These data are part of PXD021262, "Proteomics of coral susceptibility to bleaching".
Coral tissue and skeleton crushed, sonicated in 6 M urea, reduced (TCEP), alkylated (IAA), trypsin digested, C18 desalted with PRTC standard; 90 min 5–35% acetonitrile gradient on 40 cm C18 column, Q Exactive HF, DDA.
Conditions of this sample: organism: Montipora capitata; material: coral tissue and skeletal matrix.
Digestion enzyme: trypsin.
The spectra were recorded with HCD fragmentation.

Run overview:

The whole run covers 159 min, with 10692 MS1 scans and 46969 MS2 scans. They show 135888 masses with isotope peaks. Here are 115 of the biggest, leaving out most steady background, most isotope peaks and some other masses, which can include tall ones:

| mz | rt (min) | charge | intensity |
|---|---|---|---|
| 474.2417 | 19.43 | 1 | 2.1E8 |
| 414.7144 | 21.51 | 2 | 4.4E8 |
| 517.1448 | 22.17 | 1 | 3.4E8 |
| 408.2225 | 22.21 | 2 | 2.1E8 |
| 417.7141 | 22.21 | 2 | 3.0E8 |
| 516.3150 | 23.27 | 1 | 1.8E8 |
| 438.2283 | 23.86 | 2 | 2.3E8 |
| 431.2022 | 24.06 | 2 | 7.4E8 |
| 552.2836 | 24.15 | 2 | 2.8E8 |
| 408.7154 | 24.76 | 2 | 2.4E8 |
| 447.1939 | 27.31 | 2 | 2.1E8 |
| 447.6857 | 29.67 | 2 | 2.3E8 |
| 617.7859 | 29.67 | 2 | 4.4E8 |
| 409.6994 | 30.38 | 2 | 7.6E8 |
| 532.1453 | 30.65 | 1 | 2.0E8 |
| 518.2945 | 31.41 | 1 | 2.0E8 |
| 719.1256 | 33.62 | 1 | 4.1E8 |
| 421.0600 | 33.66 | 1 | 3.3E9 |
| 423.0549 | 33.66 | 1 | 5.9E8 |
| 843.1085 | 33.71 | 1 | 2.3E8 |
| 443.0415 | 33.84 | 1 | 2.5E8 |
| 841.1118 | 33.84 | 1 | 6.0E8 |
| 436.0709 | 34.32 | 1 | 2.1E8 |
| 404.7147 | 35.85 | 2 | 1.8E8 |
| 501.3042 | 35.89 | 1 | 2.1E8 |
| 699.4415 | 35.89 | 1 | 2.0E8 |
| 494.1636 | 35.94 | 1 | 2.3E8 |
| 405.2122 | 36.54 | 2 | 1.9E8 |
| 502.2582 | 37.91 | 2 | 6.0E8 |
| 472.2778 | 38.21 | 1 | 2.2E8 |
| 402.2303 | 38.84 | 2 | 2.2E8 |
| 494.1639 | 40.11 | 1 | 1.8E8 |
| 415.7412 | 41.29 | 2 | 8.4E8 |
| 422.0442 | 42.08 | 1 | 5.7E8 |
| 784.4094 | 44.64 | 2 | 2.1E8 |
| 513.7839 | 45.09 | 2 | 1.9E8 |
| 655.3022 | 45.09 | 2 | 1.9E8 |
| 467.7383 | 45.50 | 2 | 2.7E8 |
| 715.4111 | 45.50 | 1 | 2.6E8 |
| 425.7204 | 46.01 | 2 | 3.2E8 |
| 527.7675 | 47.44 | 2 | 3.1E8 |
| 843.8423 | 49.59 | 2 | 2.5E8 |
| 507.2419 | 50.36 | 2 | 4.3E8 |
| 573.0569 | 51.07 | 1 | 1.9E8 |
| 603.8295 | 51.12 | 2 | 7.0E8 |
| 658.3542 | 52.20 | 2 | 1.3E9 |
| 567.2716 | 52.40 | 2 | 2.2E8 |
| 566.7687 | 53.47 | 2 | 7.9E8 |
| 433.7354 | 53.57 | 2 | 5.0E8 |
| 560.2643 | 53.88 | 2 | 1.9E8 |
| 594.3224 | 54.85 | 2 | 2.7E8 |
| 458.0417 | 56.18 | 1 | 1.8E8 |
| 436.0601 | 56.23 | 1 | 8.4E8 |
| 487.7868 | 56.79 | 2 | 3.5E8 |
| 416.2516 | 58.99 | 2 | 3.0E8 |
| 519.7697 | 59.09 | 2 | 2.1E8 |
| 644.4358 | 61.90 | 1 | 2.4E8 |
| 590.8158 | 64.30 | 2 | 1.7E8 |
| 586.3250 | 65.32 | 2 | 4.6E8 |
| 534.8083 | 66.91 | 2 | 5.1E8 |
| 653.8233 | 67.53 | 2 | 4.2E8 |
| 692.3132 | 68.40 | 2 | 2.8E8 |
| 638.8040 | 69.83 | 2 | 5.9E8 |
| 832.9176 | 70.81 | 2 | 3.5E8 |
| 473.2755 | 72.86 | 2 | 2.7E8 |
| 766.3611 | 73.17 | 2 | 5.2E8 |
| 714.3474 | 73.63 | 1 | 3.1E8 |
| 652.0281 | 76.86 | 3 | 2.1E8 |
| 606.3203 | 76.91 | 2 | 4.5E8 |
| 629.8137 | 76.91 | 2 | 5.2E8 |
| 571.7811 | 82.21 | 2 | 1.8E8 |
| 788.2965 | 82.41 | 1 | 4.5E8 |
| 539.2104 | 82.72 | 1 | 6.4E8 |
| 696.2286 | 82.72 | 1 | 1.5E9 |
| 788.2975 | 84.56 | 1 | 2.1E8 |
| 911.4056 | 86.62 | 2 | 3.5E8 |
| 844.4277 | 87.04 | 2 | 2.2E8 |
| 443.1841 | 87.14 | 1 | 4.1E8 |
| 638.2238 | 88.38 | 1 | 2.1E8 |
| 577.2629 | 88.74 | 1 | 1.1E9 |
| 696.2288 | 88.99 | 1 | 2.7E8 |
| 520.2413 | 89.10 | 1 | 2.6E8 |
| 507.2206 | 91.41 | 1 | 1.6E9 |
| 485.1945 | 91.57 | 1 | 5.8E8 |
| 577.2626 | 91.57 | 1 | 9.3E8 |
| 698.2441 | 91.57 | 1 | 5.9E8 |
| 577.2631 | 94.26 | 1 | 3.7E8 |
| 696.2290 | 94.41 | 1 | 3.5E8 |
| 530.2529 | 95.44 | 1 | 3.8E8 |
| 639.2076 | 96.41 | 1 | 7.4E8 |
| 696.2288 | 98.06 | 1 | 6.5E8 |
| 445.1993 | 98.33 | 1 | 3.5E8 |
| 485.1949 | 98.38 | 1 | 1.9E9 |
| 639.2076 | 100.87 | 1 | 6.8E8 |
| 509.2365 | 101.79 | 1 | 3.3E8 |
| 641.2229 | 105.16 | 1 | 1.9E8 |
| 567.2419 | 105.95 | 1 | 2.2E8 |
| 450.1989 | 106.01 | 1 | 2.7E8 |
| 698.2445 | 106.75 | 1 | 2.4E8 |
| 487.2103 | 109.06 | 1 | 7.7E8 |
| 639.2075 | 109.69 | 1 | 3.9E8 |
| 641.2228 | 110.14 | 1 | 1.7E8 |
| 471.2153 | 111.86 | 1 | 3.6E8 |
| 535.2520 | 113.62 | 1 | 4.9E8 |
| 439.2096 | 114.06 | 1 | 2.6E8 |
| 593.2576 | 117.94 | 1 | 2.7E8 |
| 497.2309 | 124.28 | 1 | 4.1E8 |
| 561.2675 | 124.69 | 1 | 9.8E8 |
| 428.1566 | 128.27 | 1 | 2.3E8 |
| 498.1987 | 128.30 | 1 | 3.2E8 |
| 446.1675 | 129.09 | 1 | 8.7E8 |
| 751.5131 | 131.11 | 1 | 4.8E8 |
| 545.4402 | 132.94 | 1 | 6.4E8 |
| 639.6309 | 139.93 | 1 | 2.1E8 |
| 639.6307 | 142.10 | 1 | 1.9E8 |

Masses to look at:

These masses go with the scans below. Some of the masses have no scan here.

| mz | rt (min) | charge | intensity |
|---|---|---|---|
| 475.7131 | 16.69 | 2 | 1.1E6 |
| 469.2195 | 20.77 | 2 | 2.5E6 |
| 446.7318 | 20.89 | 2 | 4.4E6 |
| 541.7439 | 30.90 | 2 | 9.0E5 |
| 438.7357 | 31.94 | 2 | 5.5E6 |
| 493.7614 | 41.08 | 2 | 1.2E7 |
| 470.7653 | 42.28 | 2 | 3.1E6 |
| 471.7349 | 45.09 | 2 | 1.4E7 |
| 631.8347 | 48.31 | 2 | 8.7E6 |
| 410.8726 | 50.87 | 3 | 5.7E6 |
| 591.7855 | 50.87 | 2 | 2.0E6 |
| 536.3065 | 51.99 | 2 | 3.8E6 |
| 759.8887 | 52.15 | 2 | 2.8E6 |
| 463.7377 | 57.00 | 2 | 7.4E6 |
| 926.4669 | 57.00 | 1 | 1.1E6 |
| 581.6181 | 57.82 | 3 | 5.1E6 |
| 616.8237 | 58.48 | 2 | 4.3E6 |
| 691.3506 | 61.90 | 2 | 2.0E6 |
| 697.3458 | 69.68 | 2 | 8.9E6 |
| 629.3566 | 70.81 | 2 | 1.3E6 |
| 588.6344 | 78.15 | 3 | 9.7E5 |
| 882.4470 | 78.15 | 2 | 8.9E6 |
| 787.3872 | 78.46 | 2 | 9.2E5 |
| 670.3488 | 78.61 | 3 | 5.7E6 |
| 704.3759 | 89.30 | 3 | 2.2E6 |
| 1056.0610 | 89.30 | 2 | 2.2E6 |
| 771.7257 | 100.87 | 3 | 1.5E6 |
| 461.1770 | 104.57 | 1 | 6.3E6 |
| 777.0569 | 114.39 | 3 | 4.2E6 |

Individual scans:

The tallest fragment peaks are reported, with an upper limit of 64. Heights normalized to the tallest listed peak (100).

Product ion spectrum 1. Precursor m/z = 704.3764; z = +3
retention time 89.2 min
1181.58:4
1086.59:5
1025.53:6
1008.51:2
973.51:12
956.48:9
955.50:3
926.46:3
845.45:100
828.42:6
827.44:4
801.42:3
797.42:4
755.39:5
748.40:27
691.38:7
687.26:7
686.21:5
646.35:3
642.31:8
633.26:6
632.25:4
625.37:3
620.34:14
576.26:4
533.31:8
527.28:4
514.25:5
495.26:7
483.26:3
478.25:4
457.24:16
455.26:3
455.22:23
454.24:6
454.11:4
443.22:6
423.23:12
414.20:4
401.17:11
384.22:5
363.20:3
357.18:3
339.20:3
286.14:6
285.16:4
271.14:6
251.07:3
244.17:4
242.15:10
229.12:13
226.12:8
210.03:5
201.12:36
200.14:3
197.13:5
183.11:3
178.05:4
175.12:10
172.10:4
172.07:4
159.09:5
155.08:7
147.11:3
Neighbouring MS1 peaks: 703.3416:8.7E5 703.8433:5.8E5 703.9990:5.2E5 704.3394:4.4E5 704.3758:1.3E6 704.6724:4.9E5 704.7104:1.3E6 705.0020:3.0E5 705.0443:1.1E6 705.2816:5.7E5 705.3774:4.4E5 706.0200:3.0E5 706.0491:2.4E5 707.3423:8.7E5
Peptide matches:
* DIGDIQIGNVLQPGASGLTSR (prob. 99%)
Peaks accounted for:
845.45 → y9
201.12 → a2
748.40 → y8
620.34 → y6
229.12 → b2
973.51 → y10
423.23 → y9(2+)
401.17 → b4
242.15 → internal IQ
175.12 → y1
956.48 → y10-NH3
533.31 → y5
642.31 → b6
226.12 → internal QP
155.08 → internal PG
691.38 → y7
286.14 → b3
1025.53 → b10
828.42 → y9-NH3
271.14 → internal GNV
514.25 → b5
1086.59 → y11
384.22 → internal IGNV
755.39 → b7
478.25 → y10-H2O(2+)
172.07 → internal GN
827.44 → y9-H2O
414.20 → internal GDIQ
285.16 → internal IGN
926.46 → b9
357.18 → internal DIQ
955.50 → y10-H2O
363.20 → y3
483.26 → internal PGASGL
339.20 → internal LQP
455.26 → internal NVLQ
1008.51 → b10-NH3

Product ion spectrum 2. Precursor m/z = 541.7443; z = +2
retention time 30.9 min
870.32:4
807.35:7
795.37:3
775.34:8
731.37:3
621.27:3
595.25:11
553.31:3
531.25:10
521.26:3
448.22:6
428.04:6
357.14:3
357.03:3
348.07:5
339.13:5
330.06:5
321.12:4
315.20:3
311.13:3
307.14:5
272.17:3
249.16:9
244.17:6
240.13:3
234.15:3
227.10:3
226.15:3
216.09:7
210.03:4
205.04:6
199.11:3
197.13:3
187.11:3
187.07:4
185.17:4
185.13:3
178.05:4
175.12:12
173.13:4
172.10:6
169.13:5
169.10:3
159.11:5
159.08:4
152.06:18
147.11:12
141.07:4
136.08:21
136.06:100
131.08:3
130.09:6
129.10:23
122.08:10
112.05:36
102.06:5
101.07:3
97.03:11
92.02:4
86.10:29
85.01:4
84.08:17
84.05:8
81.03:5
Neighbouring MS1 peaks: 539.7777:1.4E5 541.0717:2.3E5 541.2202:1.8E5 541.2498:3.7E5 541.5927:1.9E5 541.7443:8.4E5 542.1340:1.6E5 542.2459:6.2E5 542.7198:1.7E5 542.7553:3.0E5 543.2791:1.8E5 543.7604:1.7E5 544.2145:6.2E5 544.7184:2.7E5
Peptide matches:
* EGTSIM[Oxidation]TGDR (prob. 75%)
Peaks accounted for:
86.10 → immonium L/I
175.12 → y1
595.25 → y5
531.25 → y5-CH4SO
84.05 → immonium E-H2O
448.22 → y4
102.06 → a1
159.08 → a2
187.07 → b2
795.37 → y7
731.37 → y7-CH4SO
357.14 → b4-H2O

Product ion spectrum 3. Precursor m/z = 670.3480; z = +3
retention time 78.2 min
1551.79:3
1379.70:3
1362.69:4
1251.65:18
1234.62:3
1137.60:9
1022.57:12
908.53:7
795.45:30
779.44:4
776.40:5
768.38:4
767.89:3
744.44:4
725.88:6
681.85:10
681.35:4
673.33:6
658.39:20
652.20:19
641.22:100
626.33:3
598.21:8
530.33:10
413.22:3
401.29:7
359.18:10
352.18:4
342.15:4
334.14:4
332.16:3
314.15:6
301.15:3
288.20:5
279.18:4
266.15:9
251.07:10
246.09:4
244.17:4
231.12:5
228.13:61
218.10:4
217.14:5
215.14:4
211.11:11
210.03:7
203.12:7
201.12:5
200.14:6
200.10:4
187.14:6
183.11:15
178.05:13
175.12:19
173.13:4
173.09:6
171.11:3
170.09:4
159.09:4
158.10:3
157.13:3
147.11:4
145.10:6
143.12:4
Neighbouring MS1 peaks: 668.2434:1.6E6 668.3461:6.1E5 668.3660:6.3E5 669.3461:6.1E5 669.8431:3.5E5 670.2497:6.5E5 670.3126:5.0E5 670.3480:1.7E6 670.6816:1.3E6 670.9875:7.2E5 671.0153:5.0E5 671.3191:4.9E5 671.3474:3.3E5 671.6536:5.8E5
Peptide matches: no reliable match

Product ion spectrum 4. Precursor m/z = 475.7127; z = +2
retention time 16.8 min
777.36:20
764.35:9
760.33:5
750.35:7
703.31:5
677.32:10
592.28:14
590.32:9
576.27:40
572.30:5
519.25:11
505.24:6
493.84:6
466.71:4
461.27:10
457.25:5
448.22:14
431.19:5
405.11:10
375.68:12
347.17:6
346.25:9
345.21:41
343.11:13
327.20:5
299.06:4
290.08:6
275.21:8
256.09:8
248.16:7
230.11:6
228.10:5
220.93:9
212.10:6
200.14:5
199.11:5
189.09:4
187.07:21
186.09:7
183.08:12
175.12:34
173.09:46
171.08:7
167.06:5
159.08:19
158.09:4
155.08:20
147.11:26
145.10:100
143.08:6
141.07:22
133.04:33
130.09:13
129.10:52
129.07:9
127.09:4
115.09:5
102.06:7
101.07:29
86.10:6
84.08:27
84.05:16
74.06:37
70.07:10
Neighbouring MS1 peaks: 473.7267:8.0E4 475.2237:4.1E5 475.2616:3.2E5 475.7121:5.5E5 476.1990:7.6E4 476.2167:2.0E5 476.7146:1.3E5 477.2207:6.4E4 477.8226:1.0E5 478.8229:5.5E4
Peptide matches:
* ADSTGATGDR (prob. 99%)
Peaks accounted for:
576.27 → y6
74.06 → immonium T
175.12 → y1
187.07 → b2
159.08 → a2
448.22 → y4
519.25 → y5
677.32 → y7
764.35 → y8
256.09 → b3-H2O
347.17 → y3
431.19 → y4-NH3
466.71 → precursor-H2O(2+)
158.09 → y1-NH3

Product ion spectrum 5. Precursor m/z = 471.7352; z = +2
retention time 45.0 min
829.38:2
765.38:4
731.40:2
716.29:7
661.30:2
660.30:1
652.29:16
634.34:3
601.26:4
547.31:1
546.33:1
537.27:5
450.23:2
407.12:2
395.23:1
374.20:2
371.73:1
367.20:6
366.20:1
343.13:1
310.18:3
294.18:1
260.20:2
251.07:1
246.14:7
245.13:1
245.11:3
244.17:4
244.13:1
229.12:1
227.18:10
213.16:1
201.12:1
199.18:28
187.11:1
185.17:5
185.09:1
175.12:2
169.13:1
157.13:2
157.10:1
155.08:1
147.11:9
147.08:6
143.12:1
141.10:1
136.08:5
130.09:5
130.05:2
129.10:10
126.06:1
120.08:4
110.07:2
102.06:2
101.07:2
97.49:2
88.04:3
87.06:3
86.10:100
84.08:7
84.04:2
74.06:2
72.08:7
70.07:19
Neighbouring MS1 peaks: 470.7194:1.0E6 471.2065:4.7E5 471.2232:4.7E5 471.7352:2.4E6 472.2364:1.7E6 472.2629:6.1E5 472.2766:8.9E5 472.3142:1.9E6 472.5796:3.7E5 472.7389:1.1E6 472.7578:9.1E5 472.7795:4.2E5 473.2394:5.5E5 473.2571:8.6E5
Peptide matches:
* LLDSM[Oxidation]GYK (prob. 99%)
Peaks accounted for:
86.10 → immonium L/I
199.18 → a2
652.29 → y6-CH4SO
129.10 → y1-H2O
227.18 → b2
147.11 → y1
716.29 → y6
84.08 → immonium K-NH3
367.20 → y3
537.27 → y5-CH4SO
136.08 → immonium Y
130.09 → y1-NH3
765.38 → y7-CH4SO
601.26 → y5
310.18 → y2
88.04 → immonium D
829.38 → y7
450.23 → y4-CH4SO
407.12 → internal DSM[Oxidation]G
229.12 → internal LD
201.12 → internal LD-CO

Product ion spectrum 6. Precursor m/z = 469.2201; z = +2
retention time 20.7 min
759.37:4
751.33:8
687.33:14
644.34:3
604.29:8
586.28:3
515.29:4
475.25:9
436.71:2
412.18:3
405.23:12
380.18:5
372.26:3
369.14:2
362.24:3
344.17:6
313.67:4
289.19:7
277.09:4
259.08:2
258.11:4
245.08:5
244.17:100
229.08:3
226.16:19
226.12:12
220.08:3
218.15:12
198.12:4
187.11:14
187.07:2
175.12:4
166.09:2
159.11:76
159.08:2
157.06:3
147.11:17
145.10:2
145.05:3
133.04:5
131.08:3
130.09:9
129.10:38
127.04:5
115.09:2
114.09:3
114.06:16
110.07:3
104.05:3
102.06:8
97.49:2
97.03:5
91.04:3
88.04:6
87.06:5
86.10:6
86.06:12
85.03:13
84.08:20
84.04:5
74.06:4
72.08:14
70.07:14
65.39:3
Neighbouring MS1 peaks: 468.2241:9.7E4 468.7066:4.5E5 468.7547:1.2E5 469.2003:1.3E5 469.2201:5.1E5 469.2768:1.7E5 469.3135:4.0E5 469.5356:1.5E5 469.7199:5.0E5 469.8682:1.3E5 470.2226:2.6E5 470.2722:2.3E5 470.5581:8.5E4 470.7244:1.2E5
Peptide matches:
* SVM[Oxidation]EGEAAK (prob. 99%)
Peaks accounted for:
159.11 → a2
129.10 → y1-H2O
84.08 → immonium K-NH3
147.11 → y1
687.33 → y7-CH4SO
187.11 → b2
72.08 → immonium V
218.15 → y2
475.25 → y5
130.09 → y1-NH3
102.06 → immonium E
751.33 → y7
604.29 → y6
289.19 → y3
84.04 → immonium E-H2O
258.11 → internal GEA
104.05 → immonium M
586.28 → y6-H2O

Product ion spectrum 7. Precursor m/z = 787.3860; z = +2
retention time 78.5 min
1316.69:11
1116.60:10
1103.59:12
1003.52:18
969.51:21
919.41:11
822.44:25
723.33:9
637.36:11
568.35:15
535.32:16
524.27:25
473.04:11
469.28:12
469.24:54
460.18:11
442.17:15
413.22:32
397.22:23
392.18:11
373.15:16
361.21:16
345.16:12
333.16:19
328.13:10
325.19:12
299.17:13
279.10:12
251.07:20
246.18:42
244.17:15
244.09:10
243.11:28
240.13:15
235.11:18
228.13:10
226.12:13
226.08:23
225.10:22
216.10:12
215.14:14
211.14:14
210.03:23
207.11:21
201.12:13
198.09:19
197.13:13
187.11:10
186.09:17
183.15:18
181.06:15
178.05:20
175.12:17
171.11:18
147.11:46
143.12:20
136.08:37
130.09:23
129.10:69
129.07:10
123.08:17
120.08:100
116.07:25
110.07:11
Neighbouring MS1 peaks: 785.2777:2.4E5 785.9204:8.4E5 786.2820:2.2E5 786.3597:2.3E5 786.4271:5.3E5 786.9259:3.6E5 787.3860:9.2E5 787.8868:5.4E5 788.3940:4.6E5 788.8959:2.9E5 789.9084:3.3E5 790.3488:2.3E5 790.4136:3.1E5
Peptide matches:
* QNFSQFGQIYDVK (prob. 99%)
Peaks accounted for:
120.08 → immonium F
129.10 → y1-H2O
147.11 → y1
246.18 → y2
136.08 → immonium Y
243.11 → b2
822.44 → y7
524.27 → y4
226.08 → b2-NH3
130.09 → y1-NH3
225.10 → b2-H2O
969.51 → y8
333.16 → internal QFG
373.15 → b3-NH3
361.21 → y3
299.17 → internal GQI
637.36 → y5
392.18 → internal IYD
919.41 → b8-H2O
460.18 → b4-NH3

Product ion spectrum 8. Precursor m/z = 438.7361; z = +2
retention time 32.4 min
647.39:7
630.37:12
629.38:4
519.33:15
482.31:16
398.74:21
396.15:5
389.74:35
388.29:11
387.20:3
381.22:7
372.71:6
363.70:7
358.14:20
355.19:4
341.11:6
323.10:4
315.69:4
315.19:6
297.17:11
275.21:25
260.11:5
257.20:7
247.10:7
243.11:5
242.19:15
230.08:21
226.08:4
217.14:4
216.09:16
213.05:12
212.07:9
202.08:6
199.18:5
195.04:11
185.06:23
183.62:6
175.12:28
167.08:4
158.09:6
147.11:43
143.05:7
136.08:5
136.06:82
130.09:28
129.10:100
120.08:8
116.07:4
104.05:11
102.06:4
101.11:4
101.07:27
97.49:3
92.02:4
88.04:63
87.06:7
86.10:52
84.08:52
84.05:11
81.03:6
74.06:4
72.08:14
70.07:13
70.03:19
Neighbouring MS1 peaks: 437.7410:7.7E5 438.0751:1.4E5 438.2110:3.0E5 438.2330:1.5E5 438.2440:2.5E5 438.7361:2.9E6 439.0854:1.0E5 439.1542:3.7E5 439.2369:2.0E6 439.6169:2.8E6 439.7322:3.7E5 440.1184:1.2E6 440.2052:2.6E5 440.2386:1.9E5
Peptide matches:
* NDQMKLK (prob. 90%)
Peaks accounted for:
129.10 → y1-H2O
88.04 → immonium D
86.10 → immonium L/I
84.08 → immonium K-NH3
147.11 → y1
130.09 → y1-NH3
101.07 → immonium Q
230.08 → b2
358.14 → b3
519.33 → y4
242.19 → y2-H2O
630.37 → y5-NH3
213.05 → b2-NH3
104.05 → immonium M
84.05 → immonium Q-NH3
388.29 → y3
212.07 → b2-H2O
647.39 → y5
87.06 → a1
202.08 → a2
341.11 → b3-NH3
372.71 → y6-H2O(2+)
315.69 → y5-NH3(2+)
101.11 → immonium K

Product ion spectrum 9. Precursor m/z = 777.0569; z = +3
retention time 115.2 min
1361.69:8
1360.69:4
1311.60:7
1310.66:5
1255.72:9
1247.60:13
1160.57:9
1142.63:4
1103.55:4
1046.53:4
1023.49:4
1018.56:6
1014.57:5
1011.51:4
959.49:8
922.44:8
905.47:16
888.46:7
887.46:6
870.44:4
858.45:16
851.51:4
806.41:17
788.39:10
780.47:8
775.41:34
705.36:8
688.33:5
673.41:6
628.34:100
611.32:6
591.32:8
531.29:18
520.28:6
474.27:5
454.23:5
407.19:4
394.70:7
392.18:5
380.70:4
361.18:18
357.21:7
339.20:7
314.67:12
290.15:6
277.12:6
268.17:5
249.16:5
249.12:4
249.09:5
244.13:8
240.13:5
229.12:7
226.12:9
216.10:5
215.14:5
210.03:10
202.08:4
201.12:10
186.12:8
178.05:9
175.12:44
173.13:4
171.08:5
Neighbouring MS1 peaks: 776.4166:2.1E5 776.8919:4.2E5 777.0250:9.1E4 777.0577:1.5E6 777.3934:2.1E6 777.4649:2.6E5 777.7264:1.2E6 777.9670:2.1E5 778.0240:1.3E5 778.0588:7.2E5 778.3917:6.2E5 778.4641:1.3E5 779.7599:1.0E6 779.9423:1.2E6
Peptide matches: unassigned

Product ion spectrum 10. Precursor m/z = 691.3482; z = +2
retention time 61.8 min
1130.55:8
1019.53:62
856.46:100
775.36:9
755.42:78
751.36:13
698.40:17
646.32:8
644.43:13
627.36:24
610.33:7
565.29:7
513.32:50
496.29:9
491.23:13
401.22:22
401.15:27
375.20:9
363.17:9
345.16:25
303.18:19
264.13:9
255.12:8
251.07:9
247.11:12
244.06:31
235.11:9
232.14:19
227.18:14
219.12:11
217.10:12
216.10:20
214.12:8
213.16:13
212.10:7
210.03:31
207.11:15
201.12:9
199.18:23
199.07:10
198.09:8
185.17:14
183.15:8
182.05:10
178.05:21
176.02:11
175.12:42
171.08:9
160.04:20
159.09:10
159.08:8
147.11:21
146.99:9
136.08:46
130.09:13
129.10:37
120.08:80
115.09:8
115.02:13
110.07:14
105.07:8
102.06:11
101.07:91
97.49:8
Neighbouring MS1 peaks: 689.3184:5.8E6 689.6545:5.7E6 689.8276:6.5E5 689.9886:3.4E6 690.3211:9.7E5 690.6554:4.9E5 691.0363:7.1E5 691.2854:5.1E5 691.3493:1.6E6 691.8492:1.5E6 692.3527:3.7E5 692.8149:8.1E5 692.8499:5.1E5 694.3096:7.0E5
Peptide matches:
* FSQYTGANPLAGR (prob. 99%)
Peaks accounted for:
856.46 → y9
101.07 → immonium Q
120.08 → immonium F
755.42 → y8
1019.53 → y10
513.32 → y5
136.08 → immonium Y
175.12 → y1
345.16 → b3-H2O
627.36 → y6
216.10 → internal SQ
232.14 → y2
303.18 → y3
698.40 → y7
207.11 → a2
217.10 → b2-H2O
235.11 → b2
363.17 → b3
496.29 → y5-NH3
198.09 → internal SQ-H2O
159.08 → internal TG
1130.55 → y11-NH3
565.29 → y11-H2O(2+)
212.10 → internal NP
610.33 → y6-NH3

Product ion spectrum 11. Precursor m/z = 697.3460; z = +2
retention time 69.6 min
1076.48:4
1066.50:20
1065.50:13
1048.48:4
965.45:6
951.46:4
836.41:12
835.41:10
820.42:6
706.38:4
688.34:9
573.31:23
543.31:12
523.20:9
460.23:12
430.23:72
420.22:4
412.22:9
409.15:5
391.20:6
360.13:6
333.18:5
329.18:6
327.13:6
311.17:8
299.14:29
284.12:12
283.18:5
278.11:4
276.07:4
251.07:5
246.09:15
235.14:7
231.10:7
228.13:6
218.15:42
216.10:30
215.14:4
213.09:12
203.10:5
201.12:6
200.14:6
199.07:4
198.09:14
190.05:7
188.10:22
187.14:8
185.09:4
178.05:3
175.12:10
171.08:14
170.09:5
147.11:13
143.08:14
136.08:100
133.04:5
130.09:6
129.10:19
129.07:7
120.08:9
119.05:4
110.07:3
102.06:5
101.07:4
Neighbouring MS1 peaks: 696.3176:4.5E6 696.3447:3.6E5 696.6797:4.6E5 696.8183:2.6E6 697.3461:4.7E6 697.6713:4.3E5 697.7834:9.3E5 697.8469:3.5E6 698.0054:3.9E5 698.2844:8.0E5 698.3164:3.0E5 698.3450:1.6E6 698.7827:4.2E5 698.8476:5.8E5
Peptide matches:
* NTINMNYLPDAK (prob. 50%)
* NTLNMNYLPDAK (prob. 50%)
The sequence fits with Ile and with Leu.
Fragments explained for the leading candidate:
136.08 → immonium Y
430.23 → y4
218.15 → y2
216.10 → b2
188.10 → a2
129.10 → y1-H2O
246.09 → internal NM
198.09 → b2-H2O
147.11 → y1
1065.50 → y9
213.09 → internal PD
543.31 → y5
284.12 → internal PDA
412.22 → y4-H2O
688.34 → precursor-H2O(2+)
523.20 → internal NMNY
311.17 → b3-H2O
187.14 → internal TI-CO
228.13 → internal IN
200.14 → y2-H2O
201.12 → y2-NH3
329.18 → b3
130.09 → y1-NH3
820.42 → y7
391.20 → internal NYL
360.13 → internal NMN
409.15 → internal MNY
333.18 → y3
1048.48 → y9-NH3
199.07 → b2-NH3
706.38 → y6
951.46 → y8
215.14 → internal TI
278.11 → internal NY
185.09 → internal PD-CO

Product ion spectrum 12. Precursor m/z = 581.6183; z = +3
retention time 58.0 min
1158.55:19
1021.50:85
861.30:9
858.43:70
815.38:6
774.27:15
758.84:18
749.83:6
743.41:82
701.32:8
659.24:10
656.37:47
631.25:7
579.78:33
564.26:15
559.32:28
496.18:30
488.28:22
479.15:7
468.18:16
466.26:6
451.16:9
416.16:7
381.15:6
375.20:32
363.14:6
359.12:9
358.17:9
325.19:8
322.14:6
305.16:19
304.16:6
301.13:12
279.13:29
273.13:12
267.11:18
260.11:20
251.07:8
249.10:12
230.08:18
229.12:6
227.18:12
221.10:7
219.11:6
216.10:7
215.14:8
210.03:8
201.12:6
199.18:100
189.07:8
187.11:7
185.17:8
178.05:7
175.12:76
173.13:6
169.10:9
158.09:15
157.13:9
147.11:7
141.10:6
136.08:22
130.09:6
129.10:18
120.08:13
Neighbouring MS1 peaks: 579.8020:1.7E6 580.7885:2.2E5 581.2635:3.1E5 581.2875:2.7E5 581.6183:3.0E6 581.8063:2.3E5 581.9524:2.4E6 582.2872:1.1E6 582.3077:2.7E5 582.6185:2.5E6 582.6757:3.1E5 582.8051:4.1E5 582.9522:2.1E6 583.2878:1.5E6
Peptide matches: no peptide assigned

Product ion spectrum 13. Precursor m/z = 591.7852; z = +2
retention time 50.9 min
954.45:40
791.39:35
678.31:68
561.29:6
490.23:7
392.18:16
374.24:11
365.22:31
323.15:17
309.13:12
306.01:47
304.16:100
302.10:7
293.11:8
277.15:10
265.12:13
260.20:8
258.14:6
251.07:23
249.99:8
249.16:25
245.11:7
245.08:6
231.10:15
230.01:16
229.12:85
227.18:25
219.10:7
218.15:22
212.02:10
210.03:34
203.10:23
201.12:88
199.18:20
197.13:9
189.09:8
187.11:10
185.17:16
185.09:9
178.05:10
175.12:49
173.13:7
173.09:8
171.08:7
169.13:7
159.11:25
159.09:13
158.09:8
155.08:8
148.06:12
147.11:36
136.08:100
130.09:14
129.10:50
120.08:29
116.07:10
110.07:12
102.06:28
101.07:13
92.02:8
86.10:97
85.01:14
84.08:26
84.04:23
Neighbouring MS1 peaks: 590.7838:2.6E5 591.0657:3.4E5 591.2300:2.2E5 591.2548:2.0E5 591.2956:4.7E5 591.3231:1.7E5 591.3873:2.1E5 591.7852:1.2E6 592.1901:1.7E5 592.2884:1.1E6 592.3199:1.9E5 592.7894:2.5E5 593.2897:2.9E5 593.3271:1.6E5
Peptide matches:
* VEYLSTADER (prob. 99%)
Peaks accounted for:
136.08 → immonium Y
304.16 → y2
86.10 → immonium L/I
201.12 → a2
229.12 → b2
678.31 → y6
175.12 → y1
954.45 → y8
791.39 → y7
102.06 → immonium E
249.16 → internal YL-CO
84.04 → immonium E-H2O
392.18 → b3
265.12 → internal EY-CO
277.15 → internal YL
173.09 → internal TA
155.08 → internal TA-H2O
158.09 → y1-NH3
189.09 → internal ST
293.11 → internal EY
490.23 → y4
171.08 → internal ST-H2O
245.08 → internal DE

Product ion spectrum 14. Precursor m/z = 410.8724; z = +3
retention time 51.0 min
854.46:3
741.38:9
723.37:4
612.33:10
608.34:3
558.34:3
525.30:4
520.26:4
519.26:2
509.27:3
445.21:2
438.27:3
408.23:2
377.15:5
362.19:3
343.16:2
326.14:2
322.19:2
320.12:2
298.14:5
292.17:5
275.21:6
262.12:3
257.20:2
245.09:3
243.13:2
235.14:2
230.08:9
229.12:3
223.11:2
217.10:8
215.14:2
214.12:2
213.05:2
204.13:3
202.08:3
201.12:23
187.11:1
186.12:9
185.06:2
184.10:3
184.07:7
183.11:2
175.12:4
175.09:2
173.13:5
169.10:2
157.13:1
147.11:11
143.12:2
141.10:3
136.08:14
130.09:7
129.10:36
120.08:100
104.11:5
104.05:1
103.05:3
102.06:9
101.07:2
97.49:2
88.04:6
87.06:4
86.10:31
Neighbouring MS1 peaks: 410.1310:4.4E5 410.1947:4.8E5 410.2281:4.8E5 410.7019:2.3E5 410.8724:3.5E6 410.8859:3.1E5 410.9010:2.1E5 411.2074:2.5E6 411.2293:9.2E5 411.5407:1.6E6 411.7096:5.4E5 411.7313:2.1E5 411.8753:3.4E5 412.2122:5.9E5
Peptide matches:
* FNDLESSYKK (prob. 99%)
Peaks accounted for:
120.08 → immonium F
129.10 → y1-H2O
86.10 → immonium L/I
201.12 → internal DL-CO
136.08 → immonium Y
147.11 → y1
612.33 → y5
102.06 → immonium E
741.38 → y6
230.08 → internal ND
130.09 → y1-NH3
275.21 → y2
88.04 → immonium D
292.17 → internal YK
377.15 → b3
723.37 → y6-H2O
525.30 → y4
87.06 → immonium N
262.12 → b2
245.09 → b2-NH3
202.08 → internal ND-CO
229.12 → internal DL
438.27 → y3
854.46 → y7
362.19 → y6-H2O(2+)
343.16 → internal NDL
215.14 → internal LE-CO
243.13 → internal LE
257.20 → y2-H2O

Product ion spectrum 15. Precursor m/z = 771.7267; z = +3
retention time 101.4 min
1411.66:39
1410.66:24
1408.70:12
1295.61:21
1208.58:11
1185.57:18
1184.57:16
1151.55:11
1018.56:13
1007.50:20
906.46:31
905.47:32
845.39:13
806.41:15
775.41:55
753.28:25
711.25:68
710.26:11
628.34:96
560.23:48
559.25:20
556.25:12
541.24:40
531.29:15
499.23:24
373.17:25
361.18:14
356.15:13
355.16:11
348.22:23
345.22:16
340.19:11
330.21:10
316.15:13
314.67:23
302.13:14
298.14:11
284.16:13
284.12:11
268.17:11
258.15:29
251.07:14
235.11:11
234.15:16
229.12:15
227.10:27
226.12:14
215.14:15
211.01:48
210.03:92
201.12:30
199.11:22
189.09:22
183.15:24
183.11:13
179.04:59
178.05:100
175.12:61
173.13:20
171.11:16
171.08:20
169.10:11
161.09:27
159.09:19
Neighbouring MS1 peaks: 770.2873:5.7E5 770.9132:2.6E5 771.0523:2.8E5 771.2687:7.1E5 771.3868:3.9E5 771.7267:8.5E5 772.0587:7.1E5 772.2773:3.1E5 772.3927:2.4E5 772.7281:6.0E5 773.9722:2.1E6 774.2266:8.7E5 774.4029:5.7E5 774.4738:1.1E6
Peptide matches:
* KDLYANTVLSGGSTMFPGIADR (prob. 99%)
Peaks accounted for:
628.34 → y6
175.12 → y1
775.41 → y7
905.47 → b8
906.46 → y8
258.15 → internal LSG
227.10 → b2-NH3
314.67 → y6(2+)
1295.61 → y13
1007.50 → y9
531.29 → y5
806.41 → b7
226.12 → b2-H2O
361.18 → y3
1018.56 → b9
1408.70 → y14
1208.58 → y12
268.17 → internal PGI
340.19 → b3-NH3
1151.55 → y11

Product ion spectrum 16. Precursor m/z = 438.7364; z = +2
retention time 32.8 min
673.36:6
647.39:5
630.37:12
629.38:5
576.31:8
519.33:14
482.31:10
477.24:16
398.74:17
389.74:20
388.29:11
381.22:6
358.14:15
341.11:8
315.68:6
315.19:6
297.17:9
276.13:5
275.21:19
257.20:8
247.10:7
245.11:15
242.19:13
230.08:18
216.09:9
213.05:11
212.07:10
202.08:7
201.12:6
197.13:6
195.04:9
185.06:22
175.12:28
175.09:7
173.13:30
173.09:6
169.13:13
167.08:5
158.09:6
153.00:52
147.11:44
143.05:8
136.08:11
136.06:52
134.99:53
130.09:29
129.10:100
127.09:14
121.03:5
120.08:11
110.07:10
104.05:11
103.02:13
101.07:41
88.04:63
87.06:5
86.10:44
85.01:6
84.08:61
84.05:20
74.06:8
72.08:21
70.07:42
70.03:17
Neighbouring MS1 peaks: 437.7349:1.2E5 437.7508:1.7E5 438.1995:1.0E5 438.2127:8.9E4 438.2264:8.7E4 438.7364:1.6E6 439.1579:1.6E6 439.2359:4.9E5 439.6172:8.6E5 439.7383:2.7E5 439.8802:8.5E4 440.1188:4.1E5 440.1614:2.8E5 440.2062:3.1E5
The same precursor as scan 8 and at about the same time. The peaks in common include that scan's b2, b3, y1, y3, y4 and y5.
Peptide matches:
* NDQMKLK (prob. 90%)
Peaks accounted for:
129.10 → y1-H2O
88.04 → immonium D
84.08 → immonium K-NH3
147.11 → y1
86.10 → immonium L/I
101.07 → immonium Q
130.09 → y1-NH3
84.05 → immonium Q-NH3
230.08 → b2
358.14 → b3
519.33 → y4
242.19 → y2-H2O
630.37 → y5-NH3
213.05 → b2-NH3
388.29 → y3
104.05 → immonium M
212.07 → b2-H2O
341.11 → b3-NH3
202.08 → a2
315.68 → y5-NH3(2+)
87.06 → a1
647.39 → y5

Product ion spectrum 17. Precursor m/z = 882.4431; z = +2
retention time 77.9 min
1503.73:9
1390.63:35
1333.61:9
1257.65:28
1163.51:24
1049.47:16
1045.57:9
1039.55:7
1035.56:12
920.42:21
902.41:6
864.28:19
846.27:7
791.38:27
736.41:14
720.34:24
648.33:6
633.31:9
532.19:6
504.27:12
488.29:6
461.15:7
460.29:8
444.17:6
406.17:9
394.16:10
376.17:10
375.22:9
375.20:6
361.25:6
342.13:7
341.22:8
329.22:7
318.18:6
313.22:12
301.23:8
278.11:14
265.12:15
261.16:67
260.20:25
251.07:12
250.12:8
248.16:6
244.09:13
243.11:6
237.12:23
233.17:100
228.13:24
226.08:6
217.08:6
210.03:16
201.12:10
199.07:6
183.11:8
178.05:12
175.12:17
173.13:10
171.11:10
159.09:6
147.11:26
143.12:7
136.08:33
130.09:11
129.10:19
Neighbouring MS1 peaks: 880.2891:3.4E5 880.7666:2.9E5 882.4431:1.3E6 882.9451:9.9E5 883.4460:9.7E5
Peptide matches:
* LFIGGLNEEATEDDIK (prob. 99%)
Peaks accounted for:
233.17 → a2
261.16 → b2
1390.63 → y13
791.38 → y7
147.11 → y1
260.20 → y2
228.13 → internal LN
1163.51 → y10
720.34 → y6
920.42 → y8
129.10 → y1-H2O
1049.47 → y9
244.09 → internal NE
130.09 → y1-NH3
171.11 → internal IG
375.22 → y3
1503.73 → y14
1333.61 → y12
341.22 → internal IGGL
460.29 → a5
461.15 → internal TEDD
143.12 → internal IG-CO
375.20 → internal FIGG
902.41 → y8-H2O
226.08 → internal NE-H2O
488.29 → b5
318.18 → internal FIG
444.17 → internal NEEA
Likely co-fragmented peptide: TYELPDGNIITVGSER, charge 2, m/z 882.45; its peaks: y1 175.12, b2 265.12, b3 394.16, y6 648.33, y10 1045.57, y12 1257.65

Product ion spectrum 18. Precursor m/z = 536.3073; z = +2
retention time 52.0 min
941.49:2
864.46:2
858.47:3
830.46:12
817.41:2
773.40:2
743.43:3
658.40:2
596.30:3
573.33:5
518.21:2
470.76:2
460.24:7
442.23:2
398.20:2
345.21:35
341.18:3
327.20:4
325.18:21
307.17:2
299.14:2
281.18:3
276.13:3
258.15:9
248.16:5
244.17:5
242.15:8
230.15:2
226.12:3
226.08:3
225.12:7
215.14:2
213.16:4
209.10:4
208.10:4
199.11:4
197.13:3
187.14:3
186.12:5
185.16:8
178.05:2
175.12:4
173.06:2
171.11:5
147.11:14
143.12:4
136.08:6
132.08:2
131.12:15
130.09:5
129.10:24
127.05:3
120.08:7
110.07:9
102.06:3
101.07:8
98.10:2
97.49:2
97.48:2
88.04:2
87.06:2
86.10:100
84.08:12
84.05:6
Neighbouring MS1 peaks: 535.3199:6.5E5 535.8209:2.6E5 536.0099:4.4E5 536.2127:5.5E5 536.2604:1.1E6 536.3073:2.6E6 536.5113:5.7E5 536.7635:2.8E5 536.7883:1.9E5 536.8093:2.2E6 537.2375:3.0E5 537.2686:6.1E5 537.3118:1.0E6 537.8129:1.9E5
Peptide matches:
* IQSGIIDPTK (prob. 99%)
Peaks accounted for:
86.10 → immonium L/I
345.21 → y3
129.10 → y1-H2O
147.11 → y1
830.46 → y8
84.08 → immonium K-NH3
258.15 → internal SGI
242.15 → b2
101.07 → immonium Q
225.12 → b2-NH3
460.24 → y4
84.05 → immonium Q-NH3
171.11 → internal GI
248.16 → y2
130.09 → y1-NH3
573.33 → y5
199.11 → internal PT
143.12 → internal GI-CO
327.20 → y3-H2O
743.43 → y7
941.49 → y9-NH3
88.04 → immonium D
470.76 → y9-H2O(2+)
442.23 → y4-H2O
230.15 → y2-H2O

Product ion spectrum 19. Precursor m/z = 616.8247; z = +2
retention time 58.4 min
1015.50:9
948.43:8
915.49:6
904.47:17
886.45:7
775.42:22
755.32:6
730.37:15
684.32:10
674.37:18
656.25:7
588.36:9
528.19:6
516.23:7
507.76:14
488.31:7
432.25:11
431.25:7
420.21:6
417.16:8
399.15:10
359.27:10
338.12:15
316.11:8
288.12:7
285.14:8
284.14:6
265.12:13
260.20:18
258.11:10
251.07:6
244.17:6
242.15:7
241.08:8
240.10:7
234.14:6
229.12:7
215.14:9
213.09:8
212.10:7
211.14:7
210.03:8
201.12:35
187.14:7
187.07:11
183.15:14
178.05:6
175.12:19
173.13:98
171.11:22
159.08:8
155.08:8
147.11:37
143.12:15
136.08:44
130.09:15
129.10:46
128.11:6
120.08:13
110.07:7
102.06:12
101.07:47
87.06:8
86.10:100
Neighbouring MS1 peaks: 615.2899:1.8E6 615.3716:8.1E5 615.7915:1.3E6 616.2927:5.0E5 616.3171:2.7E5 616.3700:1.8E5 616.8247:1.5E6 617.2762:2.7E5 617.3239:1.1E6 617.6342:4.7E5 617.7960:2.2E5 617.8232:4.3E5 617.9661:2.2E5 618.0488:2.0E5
Peptide matches:
* SLQETGEEVLK (prob. 99%)
Peaks accounted for:
86.10 → immonium L/I
173.13 → a2
101.07 → immonium Q
129.10 → y1-H2O
147.11 → y1
201.12 → b2
775.42 → y7
674.37 → y6
260.20 → y2
904.47 → y8
130.09 → y1-NH3
507.76 → y9-H2O(2+)
102.06 → immonium E
187.07 → internal GE
258.11 → internal QE
359.27 → y3
1015.50 → y9-NH3
417.16 → internal ETGE
159.08 → internal TG
316.11 → internal GEE
288.12 → internal ETG
886.45 → y8-H2O
229.12 → internal EV
242.15 → internal LQ
488.31 → y4
240.10 → internal QE-H2O

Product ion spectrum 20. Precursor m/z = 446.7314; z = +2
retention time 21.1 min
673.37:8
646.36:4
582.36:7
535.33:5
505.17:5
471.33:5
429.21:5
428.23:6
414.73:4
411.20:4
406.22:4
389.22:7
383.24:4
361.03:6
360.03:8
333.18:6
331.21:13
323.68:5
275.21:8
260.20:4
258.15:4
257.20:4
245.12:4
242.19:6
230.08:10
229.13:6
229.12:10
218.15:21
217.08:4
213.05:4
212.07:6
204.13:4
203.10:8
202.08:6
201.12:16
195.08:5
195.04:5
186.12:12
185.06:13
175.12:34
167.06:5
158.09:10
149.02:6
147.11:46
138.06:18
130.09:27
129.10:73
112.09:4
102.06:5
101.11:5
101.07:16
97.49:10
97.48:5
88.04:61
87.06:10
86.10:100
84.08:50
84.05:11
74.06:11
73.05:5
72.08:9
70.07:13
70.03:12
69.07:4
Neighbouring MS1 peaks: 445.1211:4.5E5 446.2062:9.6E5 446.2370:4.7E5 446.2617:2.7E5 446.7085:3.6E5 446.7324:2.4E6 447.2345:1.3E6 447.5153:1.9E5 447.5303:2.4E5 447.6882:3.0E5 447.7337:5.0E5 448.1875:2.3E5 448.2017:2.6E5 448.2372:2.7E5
Against scan 16, the neutral mass is about 15.99 Da heavier. Shared peaks include scan 16's b2 and y1. Shifted by that mass: that scan's y4 to 535.33.
Peptide matches:
* NDQM[Oxidation]KLK (prob. 99%)
Peaks accounted for:
86.10 → immonium L/I
129.10 → y1-H2O
88.04 → immonium D
84.08 → immonium K-NH3
147.11 → y1
130.09 → y1-NH3
101.07 → immonium Q
84.05 → immonium Q-NH3
230.08 → b2
87.06 → a1
389.22 → internal M[Oxidation]KL
212.07 → b2-H2O
202.08 → a2
242.19 → y2-H2O
101.11 → immonium K
535.33 → y4
505.17 → b4
323.68 → y5-NH3(2+)
471.33 → y4-CH4SO
646.36 → y5-NH3
260.20 → y2
213.05 → b2-NH3
414.73 → precursor-CH4SO(2+)

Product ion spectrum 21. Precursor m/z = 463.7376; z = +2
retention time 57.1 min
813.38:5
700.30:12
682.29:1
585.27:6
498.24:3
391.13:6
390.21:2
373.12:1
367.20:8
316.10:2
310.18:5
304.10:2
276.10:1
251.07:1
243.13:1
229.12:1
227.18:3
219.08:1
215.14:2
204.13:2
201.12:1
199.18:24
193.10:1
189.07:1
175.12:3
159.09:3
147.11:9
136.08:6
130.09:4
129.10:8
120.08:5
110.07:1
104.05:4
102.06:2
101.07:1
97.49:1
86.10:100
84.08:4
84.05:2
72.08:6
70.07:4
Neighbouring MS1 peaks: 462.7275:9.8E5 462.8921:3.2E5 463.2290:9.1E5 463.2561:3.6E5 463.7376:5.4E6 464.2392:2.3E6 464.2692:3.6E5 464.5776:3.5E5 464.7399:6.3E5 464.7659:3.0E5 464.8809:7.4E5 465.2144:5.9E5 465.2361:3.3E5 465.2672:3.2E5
Against scan 5, this peptide measures about 16.00 Da lighter. Recurring here: that scan's b2, y1, y2 and y3. Moved by the same mass: scan 5's y5 to 585.27, y6 to 700.30, y7 to 813.38.
Peptide matches:
* LLDSMGYK (prob. 99%)
Peaks accounted for:
86.10 → immonium L/I
199.18 → a2
700.30 → y6
147.11 → y1
367.20 → y3
129.10 → y1-H2O
136.08 → immonium Y
391.13 → internal DSMG
585.27 → y5
310.18 → y2
813.38 → y7
130.09 → y1-NH3
84.08 → immonium K-NH3
104.05 → immonium M
498.24 → y4
227.18 → b2
189.07 → internal MG
276.10 → internal SMG
219.08 → internal SM
682.29 → y6-H2O
229.12 → internal LD
201.12 → internal LD-CO

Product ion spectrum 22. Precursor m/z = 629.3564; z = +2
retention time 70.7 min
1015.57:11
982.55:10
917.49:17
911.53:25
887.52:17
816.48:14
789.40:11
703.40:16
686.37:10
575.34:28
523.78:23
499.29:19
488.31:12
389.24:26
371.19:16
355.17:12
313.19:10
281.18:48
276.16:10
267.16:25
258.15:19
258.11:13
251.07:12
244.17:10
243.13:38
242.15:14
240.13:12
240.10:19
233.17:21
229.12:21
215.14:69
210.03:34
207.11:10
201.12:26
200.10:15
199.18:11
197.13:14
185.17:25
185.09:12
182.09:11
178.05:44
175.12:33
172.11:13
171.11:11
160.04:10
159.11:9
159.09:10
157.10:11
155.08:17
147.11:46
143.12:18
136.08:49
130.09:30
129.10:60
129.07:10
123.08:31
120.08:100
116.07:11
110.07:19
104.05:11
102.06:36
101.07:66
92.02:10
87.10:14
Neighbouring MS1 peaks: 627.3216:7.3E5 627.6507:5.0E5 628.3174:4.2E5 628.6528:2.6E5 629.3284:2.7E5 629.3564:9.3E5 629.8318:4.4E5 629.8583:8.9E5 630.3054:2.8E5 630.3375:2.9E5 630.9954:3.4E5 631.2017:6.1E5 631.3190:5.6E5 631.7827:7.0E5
Peptide matches:
* LEQALQSVLEK (prob. 99%)
Peaks accounted for:
215.14 → a2
101.07 → immonium Q
129.10 → y1-H2O
147.11 → y1
243.13 → b2
102.06 → immonium E
130.09 → y1-NH3
575.34 → y5
389.24 → y3
499.29 → y9-H2O(2+)
258.15 → y2-H2O
887.52 → y8
371.19 → b3
703.40 → y6
816.48 → y7
488.31 → y4
1015.57 → y9
686.37 → y6-NH3
982.55 → b9
313.19 → internal QAL
276.16 → y2

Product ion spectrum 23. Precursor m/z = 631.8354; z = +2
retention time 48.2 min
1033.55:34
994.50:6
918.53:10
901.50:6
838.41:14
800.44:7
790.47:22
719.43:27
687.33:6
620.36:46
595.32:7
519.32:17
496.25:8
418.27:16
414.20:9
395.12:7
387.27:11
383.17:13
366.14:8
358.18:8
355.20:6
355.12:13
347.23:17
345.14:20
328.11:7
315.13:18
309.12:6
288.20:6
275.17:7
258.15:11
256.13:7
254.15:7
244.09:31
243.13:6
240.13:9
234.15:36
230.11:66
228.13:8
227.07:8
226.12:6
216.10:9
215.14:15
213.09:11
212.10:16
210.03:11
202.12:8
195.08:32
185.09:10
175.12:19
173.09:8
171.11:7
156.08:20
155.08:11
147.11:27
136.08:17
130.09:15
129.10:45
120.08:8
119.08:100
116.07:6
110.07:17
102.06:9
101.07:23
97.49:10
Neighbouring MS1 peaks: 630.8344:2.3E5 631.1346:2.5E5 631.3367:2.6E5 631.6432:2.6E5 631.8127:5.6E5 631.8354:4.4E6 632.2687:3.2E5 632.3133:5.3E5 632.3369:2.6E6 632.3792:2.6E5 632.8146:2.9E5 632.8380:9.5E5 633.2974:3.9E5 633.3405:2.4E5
Peptide matches:
* TQDQAVTTALSK (prob. 99%)
Peaks accounted for:
230.11 → b2
620.36 → y6
129.10 → y1-H2O
234.15 → y2
1033.55 → y10
719.43 → y7
147.11 → y1
101.07 → immonium Q
790.47 → y8
345.14 → b3
315.13 → internal DQA
347.23 → y3
519.32 → y5
418.27 → y4
212.10 → b2-H2O
130.09 → y1-NH3
213.09 → b2-NH3
918.53 → y9
414.20 → internal DQAV
202.12 → a2
328.11 → b3-NH3
901.50 → y9-NH3

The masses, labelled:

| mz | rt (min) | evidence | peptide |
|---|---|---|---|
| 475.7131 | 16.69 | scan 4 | ADSTGATGDR |
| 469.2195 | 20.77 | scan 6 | SVM[Oxidation]EGEAAK |
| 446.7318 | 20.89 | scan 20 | NDQM[Oxidation]KLK |
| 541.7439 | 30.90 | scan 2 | EGTSIM[Oxidation]TGDR (uncertain) |
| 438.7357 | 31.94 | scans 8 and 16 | NDQMKLK |
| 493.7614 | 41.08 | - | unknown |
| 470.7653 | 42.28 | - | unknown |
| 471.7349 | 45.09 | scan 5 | LLDSM[Oxidation]GYK |
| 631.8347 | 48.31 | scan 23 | TQDQAVTTALSK |
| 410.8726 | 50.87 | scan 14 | FNDLESSYKK |
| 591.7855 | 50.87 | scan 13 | VEYLSTADER |
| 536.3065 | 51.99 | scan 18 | IQSGIIDPTK |
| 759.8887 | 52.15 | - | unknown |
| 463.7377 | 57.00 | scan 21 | LLDSMGYK |
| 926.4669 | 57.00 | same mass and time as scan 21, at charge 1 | LLDSMGYK |
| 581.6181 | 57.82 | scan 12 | unknown |
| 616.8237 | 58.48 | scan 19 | SLQETGEEVLK |
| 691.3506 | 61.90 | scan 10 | FSQYTGANPLAGR |
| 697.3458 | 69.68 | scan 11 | NTINMNYLPDAK (I or L uncertain) |
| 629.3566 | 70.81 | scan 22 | LEQALQSVLEK |
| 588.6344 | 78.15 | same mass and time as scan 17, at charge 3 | LFIGGLNEEATEDDIK |
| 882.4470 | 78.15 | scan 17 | LFIGGLNEEATEDDIK |
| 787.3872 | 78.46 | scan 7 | QNFSQFGQIYDVK |
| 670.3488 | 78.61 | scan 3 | unknown |
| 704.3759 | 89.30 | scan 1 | DIGDIQIGNVLQPGASGLTSR |
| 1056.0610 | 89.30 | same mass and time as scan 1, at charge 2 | DIGDIQIGNVLQPGASGLTSR |
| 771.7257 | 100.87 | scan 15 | KDLYANTVLSGGSTMFPGIADR |
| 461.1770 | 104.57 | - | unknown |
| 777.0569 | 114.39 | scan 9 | unknown |